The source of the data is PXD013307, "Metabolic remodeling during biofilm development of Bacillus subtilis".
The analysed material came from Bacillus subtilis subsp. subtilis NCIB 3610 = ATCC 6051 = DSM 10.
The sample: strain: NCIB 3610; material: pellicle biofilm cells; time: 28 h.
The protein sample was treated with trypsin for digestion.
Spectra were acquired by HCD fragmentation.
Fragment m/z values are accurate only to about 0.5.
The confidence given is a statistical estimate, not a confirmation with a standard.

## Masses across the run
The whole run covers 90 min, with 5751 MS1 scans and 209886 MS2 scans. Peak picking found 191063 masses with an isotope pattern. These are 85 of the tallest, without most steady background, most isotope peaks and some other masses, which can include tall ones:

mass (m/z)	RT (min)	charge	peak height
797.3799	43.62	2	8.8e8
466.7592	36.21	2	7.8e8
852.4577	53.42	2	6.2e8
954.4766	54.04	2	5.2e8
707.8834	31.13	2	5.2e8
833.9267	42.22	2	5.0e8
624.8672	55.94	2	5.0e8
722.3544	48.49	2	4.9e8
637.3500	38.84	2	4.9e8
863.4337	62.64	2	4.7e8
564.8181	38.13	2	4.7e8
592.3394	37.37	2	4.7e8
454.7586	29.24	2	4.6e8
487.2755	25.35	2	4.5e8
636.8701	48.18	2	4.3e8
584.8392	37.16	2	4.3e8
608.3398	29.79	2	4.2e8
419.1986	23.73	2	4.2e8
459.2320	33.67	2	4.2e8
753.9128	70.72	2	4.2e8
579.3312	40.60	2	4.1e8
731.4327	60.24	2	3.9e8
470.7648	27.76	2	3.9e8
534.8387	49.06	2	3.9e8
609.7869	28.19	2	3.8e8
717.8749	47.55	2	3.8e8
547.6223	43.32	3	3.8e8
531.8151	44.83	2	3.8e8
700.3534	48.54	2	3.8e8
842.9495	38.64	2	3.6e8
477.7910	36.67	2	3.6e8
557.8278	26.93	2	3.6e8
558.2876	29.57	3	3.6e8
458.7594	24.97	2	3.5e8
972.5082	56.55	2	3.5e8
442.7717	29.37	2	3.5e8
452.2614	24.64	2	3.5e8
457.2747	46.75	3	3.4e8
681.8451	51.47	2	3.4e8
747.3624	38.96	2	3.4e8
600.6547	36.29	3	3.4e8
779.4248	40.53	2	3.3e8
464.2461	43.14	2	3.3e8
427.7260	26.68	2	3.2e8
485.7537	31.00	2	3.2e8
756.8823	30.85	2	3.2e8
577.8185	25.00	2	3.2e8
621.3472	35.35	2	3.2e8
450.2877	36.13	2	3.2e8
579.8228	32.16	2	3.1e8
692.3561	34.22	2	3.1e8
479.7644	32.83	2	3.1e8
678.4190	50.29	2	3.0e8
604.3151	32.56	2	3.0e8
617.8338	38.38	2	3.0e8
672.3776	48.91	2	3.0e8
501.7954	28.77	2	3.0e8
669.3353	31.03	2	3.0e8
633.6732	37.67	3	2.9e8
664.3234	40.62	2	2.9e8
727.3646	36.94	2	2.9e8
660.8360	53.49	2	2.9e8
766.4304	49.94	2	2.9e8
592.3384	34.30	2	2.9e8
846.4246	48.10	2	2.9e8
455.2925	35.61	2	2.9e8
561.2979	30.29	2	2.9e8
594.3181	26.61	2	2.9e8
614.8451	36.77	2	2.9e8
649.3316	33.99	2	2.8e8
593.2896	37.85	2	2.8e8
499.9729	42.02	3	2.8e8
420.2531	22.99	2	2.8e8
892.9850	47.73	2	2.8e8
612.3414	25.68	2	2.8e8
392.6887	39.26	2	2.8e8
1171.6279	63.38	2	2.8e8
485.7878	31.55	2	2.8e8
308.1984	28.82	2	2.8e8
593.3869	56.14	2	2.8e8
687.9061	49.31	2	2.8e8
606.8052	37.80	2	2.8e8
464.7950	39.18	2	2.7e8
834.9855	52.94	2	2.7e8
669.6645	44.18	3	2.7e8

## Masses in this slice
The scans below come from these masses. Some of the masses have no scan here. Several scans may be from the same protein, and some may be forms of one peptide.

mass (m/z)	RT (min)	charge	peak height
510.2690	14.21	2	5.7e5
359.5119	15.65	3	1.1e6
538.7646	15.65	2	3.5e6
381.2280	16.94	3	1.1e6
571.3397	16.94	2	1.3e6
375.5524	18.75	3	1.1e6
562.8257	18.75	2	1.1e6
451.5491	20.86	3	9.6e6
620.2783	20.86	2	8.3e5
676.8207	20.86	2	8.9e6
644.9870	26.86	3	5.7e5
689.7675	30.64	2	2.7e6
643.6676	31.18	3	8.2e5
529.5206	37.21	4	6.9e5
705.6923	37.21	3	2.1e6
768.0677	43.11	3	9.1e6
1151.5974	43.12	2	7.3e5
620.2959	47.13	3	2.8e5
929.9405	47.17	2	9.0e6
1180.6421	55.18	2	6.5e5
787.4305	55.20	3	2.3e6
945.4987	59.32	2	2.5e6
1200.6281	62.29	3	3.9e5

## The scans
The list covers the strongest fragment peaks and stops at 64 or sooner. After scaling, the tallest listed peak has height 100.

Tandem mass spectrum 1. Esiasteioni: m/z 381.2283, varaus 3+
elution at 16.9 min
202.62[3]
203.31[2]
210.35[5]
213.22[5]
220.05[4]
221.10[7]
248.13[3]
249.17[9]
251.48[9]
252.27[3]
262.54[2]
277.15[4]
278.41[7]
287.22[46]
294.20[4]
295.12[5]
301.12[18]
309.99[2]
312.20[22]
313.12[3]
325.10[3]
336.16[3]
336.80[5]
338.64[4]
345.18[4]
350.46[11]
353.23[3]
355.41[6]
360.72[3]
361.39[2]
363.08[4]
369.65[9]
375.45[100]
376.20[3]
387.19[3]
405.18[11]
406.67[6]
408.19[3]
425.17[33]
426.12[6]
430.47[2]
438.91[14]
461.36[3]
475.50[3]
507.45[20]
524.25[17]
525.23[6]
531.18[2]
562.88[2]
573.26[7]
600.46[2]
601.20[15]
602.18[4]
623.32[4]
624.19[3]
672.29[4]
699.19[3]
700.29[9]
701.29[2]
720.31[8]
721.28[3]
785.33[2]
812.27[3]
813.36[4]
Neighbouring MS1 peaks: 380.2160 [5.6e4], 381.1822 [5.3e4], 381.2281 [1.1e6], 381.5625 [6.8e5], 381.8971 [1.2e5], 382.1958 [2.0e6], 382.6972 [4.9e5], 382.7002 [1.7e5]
Marked peaks: 425.17 y3 +IHR, 524.25 y4 +V, 623.32 y5 +V, 720.31 y6 +P, 438.91 y7 2+ +R, 507.45 y8 2+ +H, 249.17 b2-NH3, 405.18 b3-NH3, 601.20 b5-NH3, 700.29 b6-NH3, 251.48 b4-H2O 2+ or b4-NH3 2+, 301.12 b5-NH3 2+ or b5-H2O 2+, 312.20 y2 or y5 2+, 375.45 p-H2O 3+, 426.12 y3 iso1, 525.23 y4 iso1, 602.18 b5-NH3 iso1, 701.29 b6-NH3 iso1, 721.28 y6 iso1
Proposed sequence: QHRPVVIHR
ID confidence: near certain
Alternatives: none found
Protein: Threonine--tRNA ligase 1 (thrS, P18255)

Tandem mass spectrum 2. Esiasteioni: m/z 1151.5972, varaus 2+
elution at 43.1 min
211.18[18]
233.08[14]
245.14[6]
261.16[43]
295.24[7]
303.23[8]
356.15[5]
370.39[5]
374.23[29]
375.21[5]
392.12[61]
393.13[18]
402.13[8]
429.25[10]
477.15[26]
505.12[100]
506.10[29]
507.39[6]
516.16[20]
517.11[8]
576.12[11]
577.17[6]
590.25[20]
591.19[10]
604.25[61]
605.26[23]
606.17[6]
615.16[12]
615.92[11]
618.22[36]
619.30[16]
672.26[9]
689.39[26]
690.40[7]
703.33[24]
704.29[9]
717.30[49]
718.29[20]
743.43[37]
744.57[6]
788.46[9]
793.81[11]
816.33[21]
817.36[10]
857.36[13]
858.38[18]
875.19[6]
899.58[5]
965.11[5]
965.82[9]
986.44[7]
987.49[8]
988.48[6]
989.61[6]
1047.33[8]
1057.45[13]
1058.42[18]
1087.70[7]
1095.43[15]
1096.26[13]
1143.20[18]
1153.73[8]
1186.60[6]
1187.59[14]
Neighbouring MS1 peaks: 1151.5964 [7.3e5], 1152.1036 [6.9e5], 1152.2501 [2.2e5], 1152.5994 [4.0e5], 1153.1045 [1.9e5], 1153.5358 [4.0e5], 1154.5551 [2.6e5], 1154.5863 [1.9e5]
Marked peaks: 303.23 y2 +RK, 402.13 y3 +V, 516.16 y4 +N, 615.16 y5 +V, 743.43 y7 +GA, 857.36 y8 +N, 986.44 y9 +E, 1057.45 y10 +A, 1186.60 y11 +E, 899.58 y17 2+, 965.11 y18 2+ +M, 211.18 b2 +IP, 374.23 b3 +Y, 505.12 b4 +M, 618.22 b5 +L, 717.30 b6 +V, 816.33 b7 +V, 356.15 b3-H2O, 477.15 a4, 590.25 a5, 689.39 a6, 788.46 a7, 375.21 b3 iso1, 506.10 b4 iso1, 517.11 y4 iso1, 619.30 b5 iso1, 718.29 b6 iso1, 744.57 y7 iso1, 817.36 b7 iso1
Proposed sequence: IPYMLVVGDQEAENGAVNVRK
ID confidence: near certain
Alternatives: none found
Protein: Threonine--tRNA ligase 1 (thrS, P18255)

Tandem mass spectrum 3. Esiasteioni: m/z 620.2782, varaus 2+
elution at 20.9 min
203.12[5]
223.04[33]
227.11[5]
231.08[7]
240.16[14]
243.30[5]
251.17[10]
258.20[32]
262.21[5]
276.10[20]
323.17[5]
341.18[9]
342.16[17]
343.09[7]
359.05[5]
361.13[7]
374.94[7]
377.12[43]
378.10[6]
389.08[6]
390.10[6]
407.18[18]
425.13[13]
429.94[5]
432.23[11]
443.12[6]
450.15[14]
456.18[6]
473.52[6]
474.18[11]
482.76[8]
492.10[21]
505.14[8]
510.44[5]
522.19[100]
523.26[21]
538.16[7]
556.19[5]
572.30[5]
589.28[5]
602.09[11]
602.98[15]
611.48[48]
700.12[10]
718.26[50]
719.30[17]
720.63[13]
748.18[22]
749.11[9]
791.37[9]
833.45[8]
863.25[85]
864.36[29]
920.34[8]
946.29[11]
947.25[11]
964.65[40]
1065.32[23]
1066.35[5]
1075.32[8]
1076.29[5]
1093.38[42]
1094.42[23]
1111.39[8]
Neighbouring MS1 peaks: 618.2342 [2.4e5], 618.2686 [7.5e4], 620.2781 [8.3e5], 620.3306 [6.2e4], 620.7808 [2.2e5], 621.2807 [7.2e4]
Marked peaks: 276.10 y2 +EK, 377.12 y3 +T, 492.10 y4 +D, 718.26 y6 +PE, 251.17 b2 +SY, 407.18 b3 +R, 522.19 b4 +D, 748.18 b6 +PE, 863.25 b7 +D, 432.23 b7 2+, 482.76 b8 2+ +T, 1093.38 b9 +E, 359.05 y3-H2O, 474.18 y4-H2O, 389.08 b3-H2O, 505.14 b4-NH3, 946.29 b8-H2O, 947.25 b8-NH3, 1075.32 b9-H2O, 223.04 a2, 611.48 p-H2O 2+, 378.10 y3 iso1, 523.26 b4 iso1, 719.30 y6 iso1, 749.11 b6 iso1, 864.36 b7 iso1, 1094.42 b9 iso1
Proposed sequence: SYRDPEDTEK
ID confidence: near certain
Alternatives: none found
Protein: Threonine--tRNA ligase 1 (thrS, P18255)

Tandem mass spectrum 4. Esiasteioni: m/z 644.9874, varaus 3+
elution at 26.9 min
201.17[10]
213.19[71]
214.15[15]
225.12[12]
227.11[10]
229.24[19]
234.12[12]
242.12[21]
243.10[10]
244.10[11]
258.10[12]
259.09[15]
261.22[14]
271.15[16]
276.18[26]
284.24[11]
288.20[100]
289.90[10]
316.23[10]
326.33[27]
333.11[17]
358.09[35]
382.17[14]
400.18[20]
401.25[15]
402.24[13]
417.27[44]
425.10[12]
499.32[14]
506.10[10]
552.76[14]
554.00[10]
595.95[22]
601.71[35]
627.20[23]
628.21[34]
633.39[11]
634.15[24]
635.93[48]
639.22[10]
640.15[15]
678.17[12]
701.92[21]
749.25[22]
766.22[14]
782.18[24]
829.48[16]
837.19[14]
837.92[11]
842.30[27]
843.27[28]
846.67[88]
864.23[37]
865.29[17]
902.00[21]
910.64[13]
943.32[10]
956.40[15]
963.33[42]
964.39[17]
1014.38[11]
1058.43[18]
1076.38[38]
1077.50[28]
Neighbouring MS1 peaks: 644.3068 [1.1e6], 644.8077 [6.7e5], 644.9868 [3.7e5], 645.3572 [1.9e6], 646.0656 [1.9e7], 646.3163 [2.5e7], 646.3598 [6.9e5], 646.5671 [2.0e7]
Marked peaks: 276.18 y2 +EK, 634.15 y5 +SRD, 749.25 y6 +D, 1076.38 y9 +VEV, 701.92 y12 2+ +GLR, 766.22 y13 2+ +E, 846.67 y14 2+ +C[Carbamidomethyl], 910.64 y15 2+ +Q, 242.12 b2 +LQ, 956.40 b8, 829.48 b14 2+, 258.10 y2-H2O, 259.09 y2-NH3, 225.12 b2-NH3, 639.22 p-H2O 3+, 1077.50 y9 iso1
Proposed sequence: LQC[Carbamidomethyl]EGLRVEVDSRDEK
ID confidence: near certain
Alternatives: none found
Protein: Threonine--tRNA ligase 1 (thrS, P18255)

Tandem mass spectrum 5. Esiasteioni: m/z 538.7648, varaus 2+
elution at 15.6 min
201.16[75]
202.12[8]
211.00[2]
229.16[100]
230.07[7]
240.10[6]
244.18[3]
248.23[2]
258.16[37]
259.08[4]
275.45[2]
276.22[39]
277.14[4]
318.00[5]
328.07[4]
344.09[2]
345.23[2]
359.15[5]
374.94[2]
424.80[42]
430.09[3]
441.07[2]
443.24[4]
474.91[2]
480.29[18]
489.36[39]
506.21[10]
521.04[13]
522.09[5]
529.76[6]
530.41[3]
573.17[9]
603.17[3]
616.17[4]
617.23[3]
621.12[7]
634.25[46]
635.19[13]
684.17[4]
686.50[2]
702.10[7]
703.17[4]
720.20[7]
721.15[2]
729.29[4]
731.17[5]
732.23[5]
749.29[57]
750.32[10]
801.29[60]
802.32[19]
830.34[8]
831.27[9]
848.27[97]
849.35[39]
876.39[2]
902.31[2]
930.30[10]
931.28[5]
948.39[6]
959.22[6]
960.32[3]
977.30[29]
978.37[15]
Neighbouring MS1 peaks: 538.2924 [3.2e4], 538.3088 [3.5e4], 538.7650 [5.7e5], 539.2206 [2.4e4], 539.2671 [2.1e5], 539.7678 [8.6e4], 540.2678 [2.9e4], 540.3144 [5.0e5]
Compared with scan 4, this peptide measures about 856.43 Da lighter. The peaks in common include that scan's y2, y5 and y6.
Marked peaks: 276.22 y2 +EK, 634.25 y5 +SRD, 749.29 y6 +D, 848.27 y7 +V, 424.80 y7 2+, 977.30 y8 +E, 489.36 y8 2+, 229.16 b2 +VE, 328.07 b3 +V, 443.24 b4 +D, 801.29 b7 +SRD, 930.30 b8 +E, 616.17 y5-H2O, 731.17 y6-H2O, 830.34 y7-H2O, 831.27 y7-NH3, 480.29 y8-H2O 2+, 211.00 b2-H2O, 201.16 a2, 635.19 y5 iso1, 750.32 y6 iso1, 802.32 b7 iso1, 849.35 y7 iso1, 931.28 b8 iso1, 978.37 y8 iso1
Proposed sequence: VEVDSRDEK
ID confidence: near certain
Alternatives: none found
Protein: Threonine--tRNA ligase 1 (thrS, P18255)

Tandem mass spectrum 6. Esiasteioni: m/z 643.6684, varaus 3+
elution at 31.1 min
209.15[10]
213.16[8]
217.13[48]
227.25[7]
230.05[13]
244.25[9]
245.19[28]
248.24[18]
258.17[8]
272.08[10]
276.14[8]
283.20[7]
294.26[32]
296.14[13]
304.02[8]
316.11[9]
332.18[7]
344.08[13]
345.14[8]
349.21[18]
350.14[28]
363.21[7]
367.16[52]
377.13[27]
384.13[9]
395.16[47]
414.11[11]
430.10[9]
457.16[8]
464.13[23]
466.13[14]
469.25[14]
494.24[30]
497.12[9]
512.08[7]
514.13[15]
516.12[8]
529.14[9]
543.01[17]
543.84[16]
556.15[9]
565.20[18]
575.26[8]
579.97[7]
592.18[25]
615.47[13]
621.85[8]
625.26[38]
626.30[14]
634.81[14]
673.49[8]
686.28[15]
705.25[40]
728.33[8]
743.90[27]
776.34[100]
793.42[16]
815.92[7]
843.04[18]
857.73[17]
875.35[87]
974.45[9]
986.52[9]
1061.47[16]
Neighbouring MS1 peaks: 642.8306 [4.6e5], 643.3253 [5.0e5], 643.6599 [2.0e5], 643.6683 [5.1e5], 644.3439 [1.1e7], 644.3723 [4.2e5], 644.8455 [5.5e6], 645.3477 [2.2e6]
Compared with scan 2, the neutral mass is about 373.20 Da lighter. The peaks in common include scan 2's y8 and y9. Shifted by that mass: that scan's b5 to 245.19 (b2 here).
Marked peaks: 857.73 y8, 986.52 y9 +E, 494.24 y9 2+, 743.90 y14 2+, 793.42 y15 2+ +V, 843.04 y16 2+ +V, 245.19 b2 +ML, 227.25 b2-H2O, 217.13 a2, 344.08 y6 2+ or b3, 615.47 y5 or b6
Proposed sequence: MLVVGDQEAENGAVNVRK
ID confidence: near certain
Alternatives: none found
Protein: Threonine--tRNA ligase 1 (thrS, P18255)

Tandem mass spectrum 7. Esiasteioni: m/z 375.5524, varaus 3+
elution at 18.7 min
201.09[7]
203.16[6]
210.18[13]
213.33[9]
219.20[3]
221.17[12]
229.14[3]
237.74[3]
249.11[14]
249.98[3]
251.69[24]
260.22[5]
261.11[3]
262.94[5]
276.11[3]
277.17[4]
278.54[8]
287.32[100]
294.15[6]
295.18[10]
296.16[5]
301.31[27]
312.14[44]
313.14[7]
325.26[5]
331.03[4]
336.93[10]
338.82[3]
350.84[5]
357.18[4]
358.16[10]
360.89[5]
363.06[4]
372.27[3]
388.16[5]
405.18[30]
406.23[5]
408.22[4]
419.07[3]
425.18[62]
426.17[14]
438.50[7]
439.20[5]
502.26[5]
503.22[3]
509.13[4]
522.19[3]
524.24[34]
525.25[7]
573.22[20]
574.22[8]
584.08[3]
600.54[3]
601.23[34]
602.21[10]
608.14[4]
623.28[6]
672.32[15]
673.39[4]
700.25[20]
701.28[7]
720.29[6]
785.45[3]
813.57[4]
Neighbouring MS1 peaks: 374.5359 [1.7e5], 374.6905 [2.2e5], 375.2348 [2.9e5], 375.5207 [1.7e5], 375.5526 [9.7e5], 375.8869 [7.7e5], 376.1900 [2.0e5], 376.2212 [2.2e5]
Compared with scan 1, this peptide measures about 17.03 Da lighter. The peaks in common include scan 1's y3, y4, y5 and y6.
Marked peaks: 312.14 y2 +HR, 425.18 y3 +I, 213.33 y3 2+, 524.24 y4 +V, 623.28 y5 +V, 720.29 y6 +P, 249.11 b2 +[Gln->pyro-Glu]-QH, 405.18 b3 +R, 502.26 b4 +P, 251.69 b4 2+, 601.23 b5 +V, 301.31 b5 2+, 700.25 b6 +V, 295.18 y2-NH3, 406.23 b3 iso1, 426.17 y3 iso1, 525.25 y4 iso1, 602.21 b5 iso1, 701.28 b6 iso1
Proposed sequence: [Gln->pyro-Glu]-QHRPVVIHR
ID confidence: near certain
Alternatives: none found
Protein: Threonine--tRNA ligase 1 (thrS, P18255)

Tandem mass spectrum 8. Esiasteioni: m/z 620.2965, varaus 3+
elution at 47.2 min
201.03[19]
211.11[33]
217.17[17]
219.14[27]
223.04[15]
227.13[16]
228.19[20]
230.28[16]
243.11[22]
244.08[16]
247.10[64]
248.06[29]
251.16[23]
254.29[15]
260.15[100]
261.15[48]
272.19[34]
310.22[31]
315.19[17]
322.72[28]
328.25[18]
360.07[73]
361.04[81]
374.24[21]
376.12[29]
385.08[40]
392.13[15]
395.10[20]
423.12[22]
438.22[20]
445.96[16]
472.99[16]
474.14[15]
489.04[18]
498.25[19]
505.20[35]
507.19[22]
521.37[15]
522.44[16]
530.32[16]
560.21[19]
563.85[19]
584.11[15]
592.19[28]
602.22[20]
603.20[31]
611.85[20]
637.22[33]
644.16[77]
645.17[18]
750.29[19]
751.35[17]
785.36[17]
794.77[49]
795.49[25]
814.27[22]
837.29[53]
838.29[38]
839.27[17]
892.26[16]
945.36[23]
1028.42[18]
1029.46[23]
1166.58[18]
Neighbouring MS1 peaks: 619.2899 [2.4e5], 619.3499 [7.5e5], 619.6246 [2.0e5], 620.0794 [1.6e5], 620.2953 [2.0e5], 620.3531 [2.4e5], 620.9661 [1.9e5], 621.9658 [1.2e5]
Marked peaks: 522.44 y4, 637.22 y5 +D, 750.29 y6 +L, 837.29 y7 +S, 592.19 b5, 611.85 b11 2+, 228.19 y2-H2O, 376.12 y3-NH3 or y6 2+
Proposed sequence: YGEQNSETISLDEFVK
ID confidence: very likely
Alternatives: none found
Protein: Threonine--tRNA ligase 1 (thrS, P18255)

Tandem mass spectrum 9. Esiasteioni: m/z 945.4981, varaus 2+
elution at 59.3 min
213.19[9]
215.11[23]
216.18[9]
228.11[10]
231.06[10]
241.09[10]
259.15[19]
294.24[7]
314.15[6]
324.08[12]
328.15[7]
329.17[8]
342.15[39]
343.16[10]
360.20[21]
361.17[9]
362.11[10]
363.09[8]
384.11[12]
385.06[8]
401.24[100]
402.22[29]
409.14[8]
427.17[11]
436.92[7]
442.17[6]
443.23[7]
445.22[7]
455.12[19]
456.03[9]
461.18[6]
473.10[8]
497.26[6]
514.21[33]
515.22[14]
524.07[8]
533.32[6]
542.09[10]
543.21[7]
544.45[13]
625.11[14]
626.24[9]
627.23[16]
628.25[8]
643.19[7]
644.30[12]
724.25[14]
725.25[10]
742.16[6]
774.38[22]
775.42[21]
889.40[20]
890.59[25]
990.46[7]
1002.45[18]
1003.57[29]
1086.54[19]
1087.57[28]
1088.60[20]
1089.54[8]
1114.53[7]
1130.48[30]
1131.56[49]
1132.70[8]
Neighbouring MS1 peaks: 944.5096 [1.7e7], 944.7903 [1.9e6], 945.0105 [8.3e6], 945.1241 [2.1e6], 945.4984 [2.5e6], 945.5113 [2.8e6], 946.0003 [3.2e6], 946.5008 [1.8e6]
Marked peaks: 401.24 y3 +PER, 514.21 y4 +L, 627.23 y5 +L, 774.38 y6 +F, 889.40 y7 +D, 1002.45 y8 +L, 1130.48 y9 +Q, 259.15 b2 +EE, 360.20 b3 +T, 473.10 b4 +L, 384.11 y3-NH3, 497.26 y4-NH3, 241.09 b2-H2O, 342.15 b3-H2O, 455.12 b4-H2O, 542.09 b5-H2O, 643.19 b6-H2O, 742.16 b7-H2O, 231.06 a2, 445.22 a4, 402.22 y3 iso1, 515.22 y4 iso1, 628.25 y5 iso1
Proposed sequence: EETLSTVQLDFLLPER
ID confidence: near certain
Alternatives: none found
Protein: Threonine--tRNA ligase 1 (thrS, P18255)

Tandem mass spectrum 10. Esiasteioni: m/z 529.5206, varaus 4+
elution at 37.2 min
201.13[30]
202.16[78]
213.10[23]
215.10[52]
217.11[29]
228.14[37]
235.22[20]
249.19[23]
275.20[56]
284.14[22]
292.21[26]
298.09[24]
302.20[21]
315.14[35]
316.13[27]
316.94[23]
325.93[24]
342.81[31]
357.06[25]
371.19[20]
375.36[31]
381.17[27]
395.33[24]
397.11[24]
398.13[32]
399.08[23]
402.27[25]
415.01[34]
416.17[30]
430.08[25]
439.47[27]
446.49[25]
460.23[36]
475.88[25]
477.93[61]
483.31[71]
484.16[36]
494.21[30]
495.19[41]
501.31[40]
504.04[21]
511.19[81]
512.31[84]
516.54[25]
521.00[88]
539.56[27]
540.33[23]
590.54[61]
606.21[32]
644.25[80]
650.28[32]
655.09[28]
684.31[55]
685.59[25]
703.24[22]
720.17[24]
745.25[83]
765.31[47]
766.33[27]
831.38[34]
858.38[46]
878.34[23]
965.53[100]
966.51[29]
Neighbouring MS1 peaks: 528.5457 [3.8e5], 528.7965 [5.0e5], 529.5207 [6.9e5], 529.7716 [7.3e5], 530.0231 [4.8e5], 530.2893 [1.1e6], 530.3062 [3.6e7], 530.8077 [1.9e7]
Marked peaks: 275.20 y2 +KK, 650.28 y5 +EFV, 765.31 y6 +D, 878.34 y7 +L, 965.53 y8 +S, 590.54 y10 2+ +TI, 655.09 y11 2+ +E, 292.21 b2 +KY, 606.21 b5 +GEQ, 720.17 b6 +N, 357.06 y3-NH3, 703.24 b6-NH3, 766.33 y6 iso1, 966.51 y8 iso1
Proposed sequence: KYGEQNSETISLDEFVKK
ID confidence: near certain
Alternatives: none found
Protein: Threonine--tRNA ligase 1 (thrS, P18255)

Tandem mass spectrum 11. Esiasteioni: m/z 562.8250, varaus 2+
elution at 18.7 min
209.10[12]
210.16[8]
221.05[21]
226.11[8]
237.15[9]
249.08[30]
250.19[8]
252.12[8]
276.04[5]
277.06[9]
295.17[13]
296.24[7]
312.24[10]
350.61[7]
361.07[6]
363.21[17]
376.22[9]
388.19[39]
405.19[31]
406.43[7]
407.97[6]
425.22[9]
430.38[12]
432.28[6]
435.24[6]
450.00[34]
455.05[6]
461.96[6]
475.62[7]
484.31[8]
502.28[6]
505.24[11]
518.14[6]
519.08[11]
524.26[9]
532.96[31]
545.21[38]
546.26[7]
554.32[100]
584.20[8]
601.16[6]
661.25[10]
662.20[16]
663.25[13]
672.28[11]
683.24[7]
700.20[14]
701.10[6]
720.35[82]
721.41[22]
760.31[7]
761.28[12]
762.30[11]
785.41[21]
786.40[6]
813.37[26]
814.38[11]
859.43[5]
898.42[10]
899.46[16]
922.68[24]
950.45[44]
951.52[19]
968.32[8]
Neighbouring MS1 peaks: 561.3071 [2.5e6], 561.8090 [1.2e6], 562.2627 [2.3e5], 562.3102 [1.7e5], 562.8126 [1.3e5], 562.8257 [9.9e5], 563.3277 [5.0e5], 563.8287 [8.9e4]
Same neutral mass as scan 7, in a different charge state and at about the same time. Shared peaks include that scan's b2, b3, b4, b5, b6, y3, y4 and y6.
Marked peaks: 425.22 y3 +IHR, 524.26 y4 +V, 720.35 y6 +PV, 249.08 b2 +[Gln->pyro-Glu]-QH, 405.19 b3 +R, 502.28 b4 +P, 601.16 b5 +V, 700.20 b6 +V, 350.61 b6 2+, 813.37 b7 +I, 950.45 b8 +H, 295.17 y2-NH3, 859.43 y7-NH3, 388.19 b3-NH3, 484.31 b4-H2O, 584.20 b5-NH3, 683.24 b6-NH3, 221.05 a2, 672.28 a6, 785.41 a7, 312.24 y2 or y5 2+, 701.10 b6 iso1, 721.41 y6 iso1, 814.38 b7 iso1, 951.52 b8 iso1
Proposed sequence: [Gln->pyro-Glu]-QHRPVVIHR
ID confidence: near certain
Alternatives: none found
Protein: Threonine--tRNA ligase 1 (thrS, P18255)

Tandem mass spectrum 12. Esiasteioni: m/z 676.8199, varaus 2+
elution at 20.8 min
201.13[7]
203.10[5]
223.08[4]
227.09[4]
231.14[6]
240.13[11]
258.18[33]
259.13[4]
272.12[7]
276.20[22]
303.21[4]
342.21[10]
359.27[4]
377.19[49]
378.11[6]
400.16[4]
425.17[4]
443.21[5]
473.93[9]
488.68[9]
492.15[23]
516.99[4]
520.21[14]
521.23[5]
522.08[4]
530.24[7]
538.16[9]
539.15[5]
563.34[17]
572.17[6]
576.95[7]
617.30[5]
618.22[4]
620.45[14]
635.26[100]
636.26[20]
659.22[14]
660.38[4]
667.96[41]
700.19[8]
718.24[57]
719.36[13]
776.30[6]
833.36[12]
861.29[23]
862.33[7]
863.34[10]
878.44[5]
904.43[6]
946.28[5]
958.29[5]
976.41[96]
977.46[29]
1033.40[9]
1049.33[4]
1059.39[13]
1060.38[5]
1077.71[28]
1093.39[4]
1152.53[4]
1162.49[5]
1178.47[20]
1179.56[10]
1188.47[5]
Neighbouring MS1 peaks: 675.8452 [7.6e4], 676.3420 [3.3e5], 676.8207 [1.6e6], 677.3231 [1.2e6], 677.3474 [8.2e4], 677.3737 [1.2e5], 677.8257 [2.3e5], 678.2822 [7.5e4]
Compared with scan 3, the neutral mass is about 113.08 Da heavier. The two peak together, so the shorter may have broken off the longer in the ion source. Recurring here: scan 3's y2, y3, y4 and y6. Shifted by that mass, divided by the ion's charge: that scan's b3 to 520.21 (b4 here), b4 to 635.26 (b5 here), b6 to 861.29 (b7 here), b7 to 976.41 (b8 here), b7 2+ to 488.68 (b8 2+ here).
Marked peaks: 276.20 y2 +EK, 377.19 y3 +T, 492.15 y4 +D, 718.24 y6 +PE, 833.36 y7 +D, 1152.53 y9 +YR, 620.45 y10 2+ +S, 201.13 b2 +LS, 520.21 b4 +YR, 635.26 b5 +D, 861.29 b7 +PE, 976.41 b8 +D, 488.68 b8 2+, 258.18 y2-H2O, 700.19 y6-H2O, 617.30 b5-H2O, 958.29 b8-H2O, 1059.39 b9-H2O, 1188.47 b10-H2O, 1178.47 a10, 667.96 p-H2O 2+, 378.11 y3 iso1, 521.23 b4 iso1, 636.26 b5 iso1, 719.36 y6 iso1, 862.33 b7 iso1, 977.46 b8 iso1
Proposed sequence: LSYRDPEDTEK
ID confidence: near certain
Alternatives: none found
Protein: Threonine--tRNA ligase 1 (thrS, P18255)

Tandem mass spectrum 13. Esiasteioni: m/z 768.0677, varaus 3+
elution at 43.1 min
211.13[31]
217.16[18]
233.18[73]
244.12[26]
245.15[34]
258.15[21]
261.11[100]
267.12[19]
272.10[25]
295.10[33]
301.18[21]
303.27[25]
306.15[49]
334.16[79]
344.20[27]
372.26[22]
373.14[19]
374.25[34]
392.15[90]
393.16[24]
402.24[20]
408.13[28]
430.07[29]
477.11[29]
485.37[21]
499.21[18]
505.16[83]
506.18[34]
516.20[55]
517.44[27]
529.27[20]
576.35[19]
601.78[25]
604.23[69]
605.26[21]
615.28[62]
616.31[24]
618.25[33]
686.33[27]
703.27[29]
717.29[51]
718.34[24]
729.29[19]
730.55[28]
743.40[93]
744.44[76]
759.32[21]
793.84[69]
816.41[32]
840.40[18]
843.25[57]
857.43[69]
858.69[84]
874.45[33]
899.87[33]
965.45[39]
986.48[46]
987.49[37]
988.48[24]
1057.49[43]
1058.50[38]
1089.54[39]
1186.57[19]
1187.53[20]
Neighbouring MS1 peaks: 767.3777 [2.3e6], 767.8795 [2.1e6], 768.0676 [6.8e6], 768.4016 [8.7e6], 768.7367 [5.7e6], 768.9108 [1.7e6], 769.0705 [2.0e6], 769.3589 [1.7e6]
Same neutral mass as scan 2, at another charge and at about the same time. Shared peaks include scan 2's y5, y7, y8, y9, y10, y11, y17 2+ and y18 2+.
Marked peaks: 303.27 y2 +RK, 402.24 y3 +V, 516.20 y4 +N, 615.28 y5 +V, 686.33 y6 +A, 743.40 y7 +G, 372.26 y7 2+, 857.43 y8 +N, 986.48 y9 +E, 1057.49 y10 +A, 1186.57 y11 +E, 793.84 y15 2+, 843.25 y16 2+ +V, 899.87 y17 2+ +L, 965.45 y18 2+ +M, 730.55 y20 3+ +PY, 211.13 b2 +IP, 374.25 b3 +Y, 505.16 b4 +M, 618.25 b5 +L, 717.29 b6 +V, 816.41 b7 +V, 499.21 y4-NH3, 840.40 y8-NH3, 529.27 y10 2+ or y15 3+, 506.18 b4 iso1, 616.31 y5 iso1, 718.34 b6 iso1, 987.49 y9 iso1
Proposed sequence: IPYMLVVGDQEAENGAVNVRK
ID confidence: near certain
Alternatives: none found
Protein: Threonine--tRNA ligase 1 (thrS, P18255)

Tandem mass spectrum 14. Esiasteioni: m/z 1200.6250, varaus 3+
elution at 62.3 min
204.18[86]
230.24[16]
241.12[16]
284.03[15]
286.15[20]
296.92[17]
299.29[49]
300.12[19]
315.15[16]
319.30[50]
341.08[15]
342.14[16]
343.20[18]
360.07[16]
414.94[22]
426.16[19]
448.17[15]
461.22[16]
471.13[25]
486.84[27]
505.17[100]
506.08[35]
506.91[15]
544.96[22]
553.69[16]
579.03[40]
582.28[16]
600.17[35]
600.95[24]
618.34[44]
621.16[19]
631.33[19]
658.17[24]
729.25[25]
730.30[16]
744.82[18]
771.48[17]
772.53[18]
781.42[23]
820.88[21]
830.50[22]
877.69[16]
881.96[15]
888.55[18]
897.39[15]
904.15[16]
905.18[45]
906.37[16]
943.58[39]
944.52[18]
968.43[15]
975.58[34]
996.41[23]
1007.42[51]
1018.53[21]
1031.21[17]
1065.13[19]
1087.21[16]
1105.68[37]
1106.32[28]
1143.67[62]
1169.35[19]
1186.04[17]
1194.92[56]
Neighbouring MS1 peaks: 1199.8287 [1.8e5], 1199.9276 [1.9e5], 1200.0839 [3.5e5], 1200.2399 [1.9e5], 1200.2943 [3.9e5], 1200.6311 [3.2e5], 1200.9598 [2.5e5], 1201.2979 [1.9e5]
Marked peaks: 204.18 y2 +GK, 319.30 y3 +D, 448.17 y4 +E, 505.17 y5 +G, 618.34 y6 +I, 781.42 y7 +Y, 1007.42 y17 2+, 1105.68 y29 3+, 286.15 b3 +TAI, 343.20 b4 +G, 471.13 b5 +K, 729.25 b7 +EE, 830.50 b8 +T, 943.58 b9 +L, 582.28 b6-H2O, 506.08 y5 iso1, 944.52 b9 iso1
Proposed sequence: TAIGKEETLSTVQLDFLLPERFDLTYIGEDGK selected as M+1
ID confidence: likely
Alternatives: none found
Protein: Threonine--tRNA ligase 1 (thrS, P18255), if the peptide is right

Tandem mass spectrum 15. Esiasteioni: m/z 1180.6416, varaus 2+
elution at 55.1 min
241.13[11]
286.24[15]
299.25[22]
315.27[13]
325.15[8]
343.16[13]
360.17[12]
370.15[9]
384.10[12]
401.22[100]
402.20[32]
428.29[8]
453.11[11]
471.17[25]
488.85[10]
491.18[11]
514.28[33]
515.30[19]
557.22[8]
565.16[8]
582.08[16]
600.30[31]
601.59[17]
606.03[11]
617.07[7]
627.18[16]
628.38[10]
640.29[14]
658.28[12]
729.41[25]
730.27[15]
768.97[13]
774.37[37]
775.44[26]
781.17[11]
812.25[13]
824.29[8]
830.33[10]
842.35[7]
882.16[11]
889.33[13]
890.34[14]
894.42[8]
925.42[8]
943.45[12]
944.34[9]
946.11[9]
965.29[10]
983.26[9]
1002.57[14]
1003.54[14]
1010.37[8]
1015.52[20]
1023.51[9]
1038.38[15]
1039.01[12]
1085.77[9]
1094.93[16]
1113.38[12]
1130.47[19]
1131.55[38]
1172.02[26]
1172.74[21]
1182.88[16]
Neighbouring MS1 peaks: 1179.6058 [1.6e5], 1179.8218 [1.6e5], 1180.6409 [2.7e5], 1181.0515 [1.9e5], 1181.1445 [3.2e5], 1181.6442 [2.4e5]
Against scan 9, the neutral mass is about 470.29 Da heavier. Recurring here: that scan's y3, y4, y5, y6, y7, y8 and y9. Shifted by that mass: that scan's b2 to 729.41 (b7 here), b3 to 830.33 (b8 here), b4 to 943.45 (b9 here).
Marked peaks: 401.22 y3 +PER, 514.28 y4 +L, 627.18 y5 +L, 774.37 y6 +F, 889.33 y7 +D, 1002.57 y8 +L, 1130.47 y9 +Q, 286.24 b3 +TAI, 343.16 b4 +G, 471.17 b5 +K, 600.30 b6 +E, 729.41 b7 +E, 830.33 b8 +T, 943.45 b9 +L, 1131.55 b11 +ST, 384.10 y3-NH3, 325.15 b4-H2O, 453.11 b5-H2O, 812.25 b8-H2O, 925.42 b9-H2O, 315.27 a4, 402.20 y3 iso1, 730.27 b7 iso1, 944.34 b9 iso1
Proposed sequence: TAIGKEETLSTVQLDFLLPER
ID confidence: near certain
Alternatives: none found
Protein: Threonine--tRNA ligase 1 (thrS, P18255)

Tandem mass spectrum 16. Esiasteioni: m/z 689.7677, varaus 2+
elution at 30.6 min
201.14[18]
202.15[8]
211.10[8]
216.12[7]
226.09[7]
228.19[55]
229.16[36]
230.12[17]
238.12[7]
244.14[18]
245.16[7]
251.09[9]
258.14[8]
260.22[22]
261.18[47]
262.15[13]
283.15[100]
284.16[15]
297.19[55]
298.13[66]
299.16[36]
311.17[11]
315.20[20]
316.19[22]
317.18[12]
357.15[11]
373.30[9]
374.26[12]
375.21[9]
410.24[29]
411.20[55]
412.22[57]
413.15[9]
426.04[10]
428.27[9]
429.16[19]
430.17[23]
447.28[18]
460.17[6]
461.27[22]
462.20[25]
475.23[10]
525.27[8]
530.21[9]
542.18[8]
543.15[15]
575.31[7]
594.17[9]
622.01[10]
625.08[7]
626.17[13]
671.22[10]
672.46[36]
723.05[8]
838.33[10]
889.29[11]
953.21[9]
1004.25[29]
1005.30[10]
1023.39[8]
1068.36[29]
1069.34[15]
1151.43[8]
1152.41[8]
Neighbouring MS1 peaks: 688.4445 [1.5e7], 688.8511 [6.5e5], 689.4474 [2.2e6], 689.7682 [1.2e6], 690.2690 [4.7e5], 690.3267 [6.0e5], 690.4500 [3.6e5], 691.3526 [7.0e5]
Marked peaks: 261.18 y2 +NK, 447.28 y3 +W, 594.17 y4 +M[Oxidation], 838.33 y6 +DE, 953.21 y7 +D, 1068.36 y8 +D, 311.17 b2 +YF, 426.04 b3 +D, 244.14 y2-NH3, 429.16 y3-H2O, 430.17 y3-NH3, 283.15 a2, 1069.34 y8 iso1
Proposed sequence: YFDDDEM[Oxidation]WNK
ID confidence: near certain
Alternatives: none found
Protein: Threonine--tRNA ligase 1 (thrS, P18255)

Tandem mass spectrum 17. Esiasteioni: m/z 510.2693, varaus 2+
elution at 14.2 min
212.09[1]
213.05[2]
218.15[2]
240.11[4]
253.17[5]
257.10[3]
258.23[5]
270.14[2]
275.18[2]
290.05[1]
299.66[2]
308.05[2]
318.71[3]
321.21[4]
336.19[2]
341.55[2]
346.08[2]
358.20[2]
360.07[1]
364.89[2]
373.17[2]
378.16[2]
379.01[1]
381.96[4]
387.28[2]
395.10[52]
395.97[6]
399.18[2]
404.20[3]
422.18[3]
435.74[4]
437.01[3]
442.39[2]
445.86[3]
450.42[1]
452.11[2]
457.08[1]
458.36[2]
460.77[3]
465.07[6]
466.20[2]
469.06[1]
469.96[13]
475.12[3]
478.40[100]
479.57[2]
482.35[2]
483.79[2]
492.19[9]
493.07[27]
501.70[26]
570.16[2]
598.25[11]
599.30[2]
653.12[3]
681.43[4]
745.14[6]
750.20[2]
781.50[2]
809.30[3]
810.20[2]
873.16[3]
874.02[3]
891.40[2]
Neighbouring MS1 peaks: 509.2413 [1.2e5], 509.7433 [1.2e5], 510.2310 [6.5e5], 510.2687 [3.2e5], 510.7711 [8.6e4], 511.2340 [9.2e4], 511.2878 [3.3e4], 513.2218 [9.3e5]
Marked peaks: 422.18 y3 +M[Oxidation]QK, 399.18 b3 +IRE, 469.96 b4 +A, 598.25 b5 +Q, 745.14 b6 +M[Oxidation], 873.16 b7 +Q, 253.17 b2-NH3, 381.96 b3-NH3, 570.16 a5, 599.30 b5 iso1
Proposed sequence: IREAQM[Oxidation]QK
ID confidence: near certain
Alternatives: none found
Protein: Threonine--tRNA ligase 1 (thrS, P18255)

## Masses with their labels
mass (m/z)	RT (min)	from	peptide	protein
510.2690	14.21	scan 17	IREAQM[Oxidation]QK	thrS
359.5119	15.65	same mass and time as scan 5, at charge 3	VEVDSRDEK	thrS
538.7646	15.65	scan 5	VEVDSRDEK	thrS
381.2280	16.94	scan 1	QHRPVVIHR	thrS
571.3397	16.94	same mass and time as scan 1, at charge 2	QHRPVVIHR	thrS
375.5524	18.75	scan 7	[Gln->pyro-Glu]-QHRPVVIHR	thrS
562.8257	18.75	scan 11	[Gln->pyro-Glu]-QHRPVVIHR	thrS
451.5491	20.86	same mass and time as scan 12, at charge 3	LSYRDPEDTEK	thrS
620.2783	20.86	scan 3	SYRDPEDTEK	thrS
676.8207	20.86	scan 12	LSYRDPEDTEK	thrS
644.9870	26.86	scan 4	LQC[Carbamidomethyl]EGLRVEVDSRDEK	thrS
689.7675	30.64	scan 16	YFDDDEM[Oxidation]WNK	thrS
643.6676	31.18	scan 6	MLVVGDQEAENGAVNVRK	thrS
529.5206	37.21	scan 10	KYGEQNSETISLDEFVKK	thrS
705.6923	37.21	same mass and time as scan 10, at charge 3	KYGEQNSETISLDEFVKK	thrS
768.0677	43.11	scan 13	IPYMLVVGDQEAENGAVNVRK	thrS
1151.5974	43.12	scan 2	IPYMLVVGDQEAENGAVNVRK	thrS
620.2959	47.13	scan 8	YGEQNSETISLDEFVK	thrS
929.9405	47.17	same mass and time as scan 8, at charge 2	YGEQNSETISLDEFVK	thrS
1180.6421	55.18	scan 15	TAIGKEETLSTVQLDFLLPER	thrS
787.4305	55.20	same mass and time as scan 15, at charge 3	TAIGKEETLSTVQLDFLLPER	thrS
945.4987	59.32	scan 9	EETLSTVQLDFLLPER	thrS
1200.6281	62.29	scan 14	TAIGKEETLSTVQLDFLLPERFDLTYIGEDGK selected as M+1 (uncertain)	thrS, if the peptide is right

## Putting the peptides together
- Scans 1, 2, 3, 4, 5, 6, 7, 8, 9, 10, 11, 12, 13, 15, 16 and 17: 13 peptides of Threonine--tRNA ligase 1 (thrS, P18255). These scans cover residues 424-444, 480-500, 512-520, 571-586 and 591-636 of its 643 residues. Scan 14 may belong here too.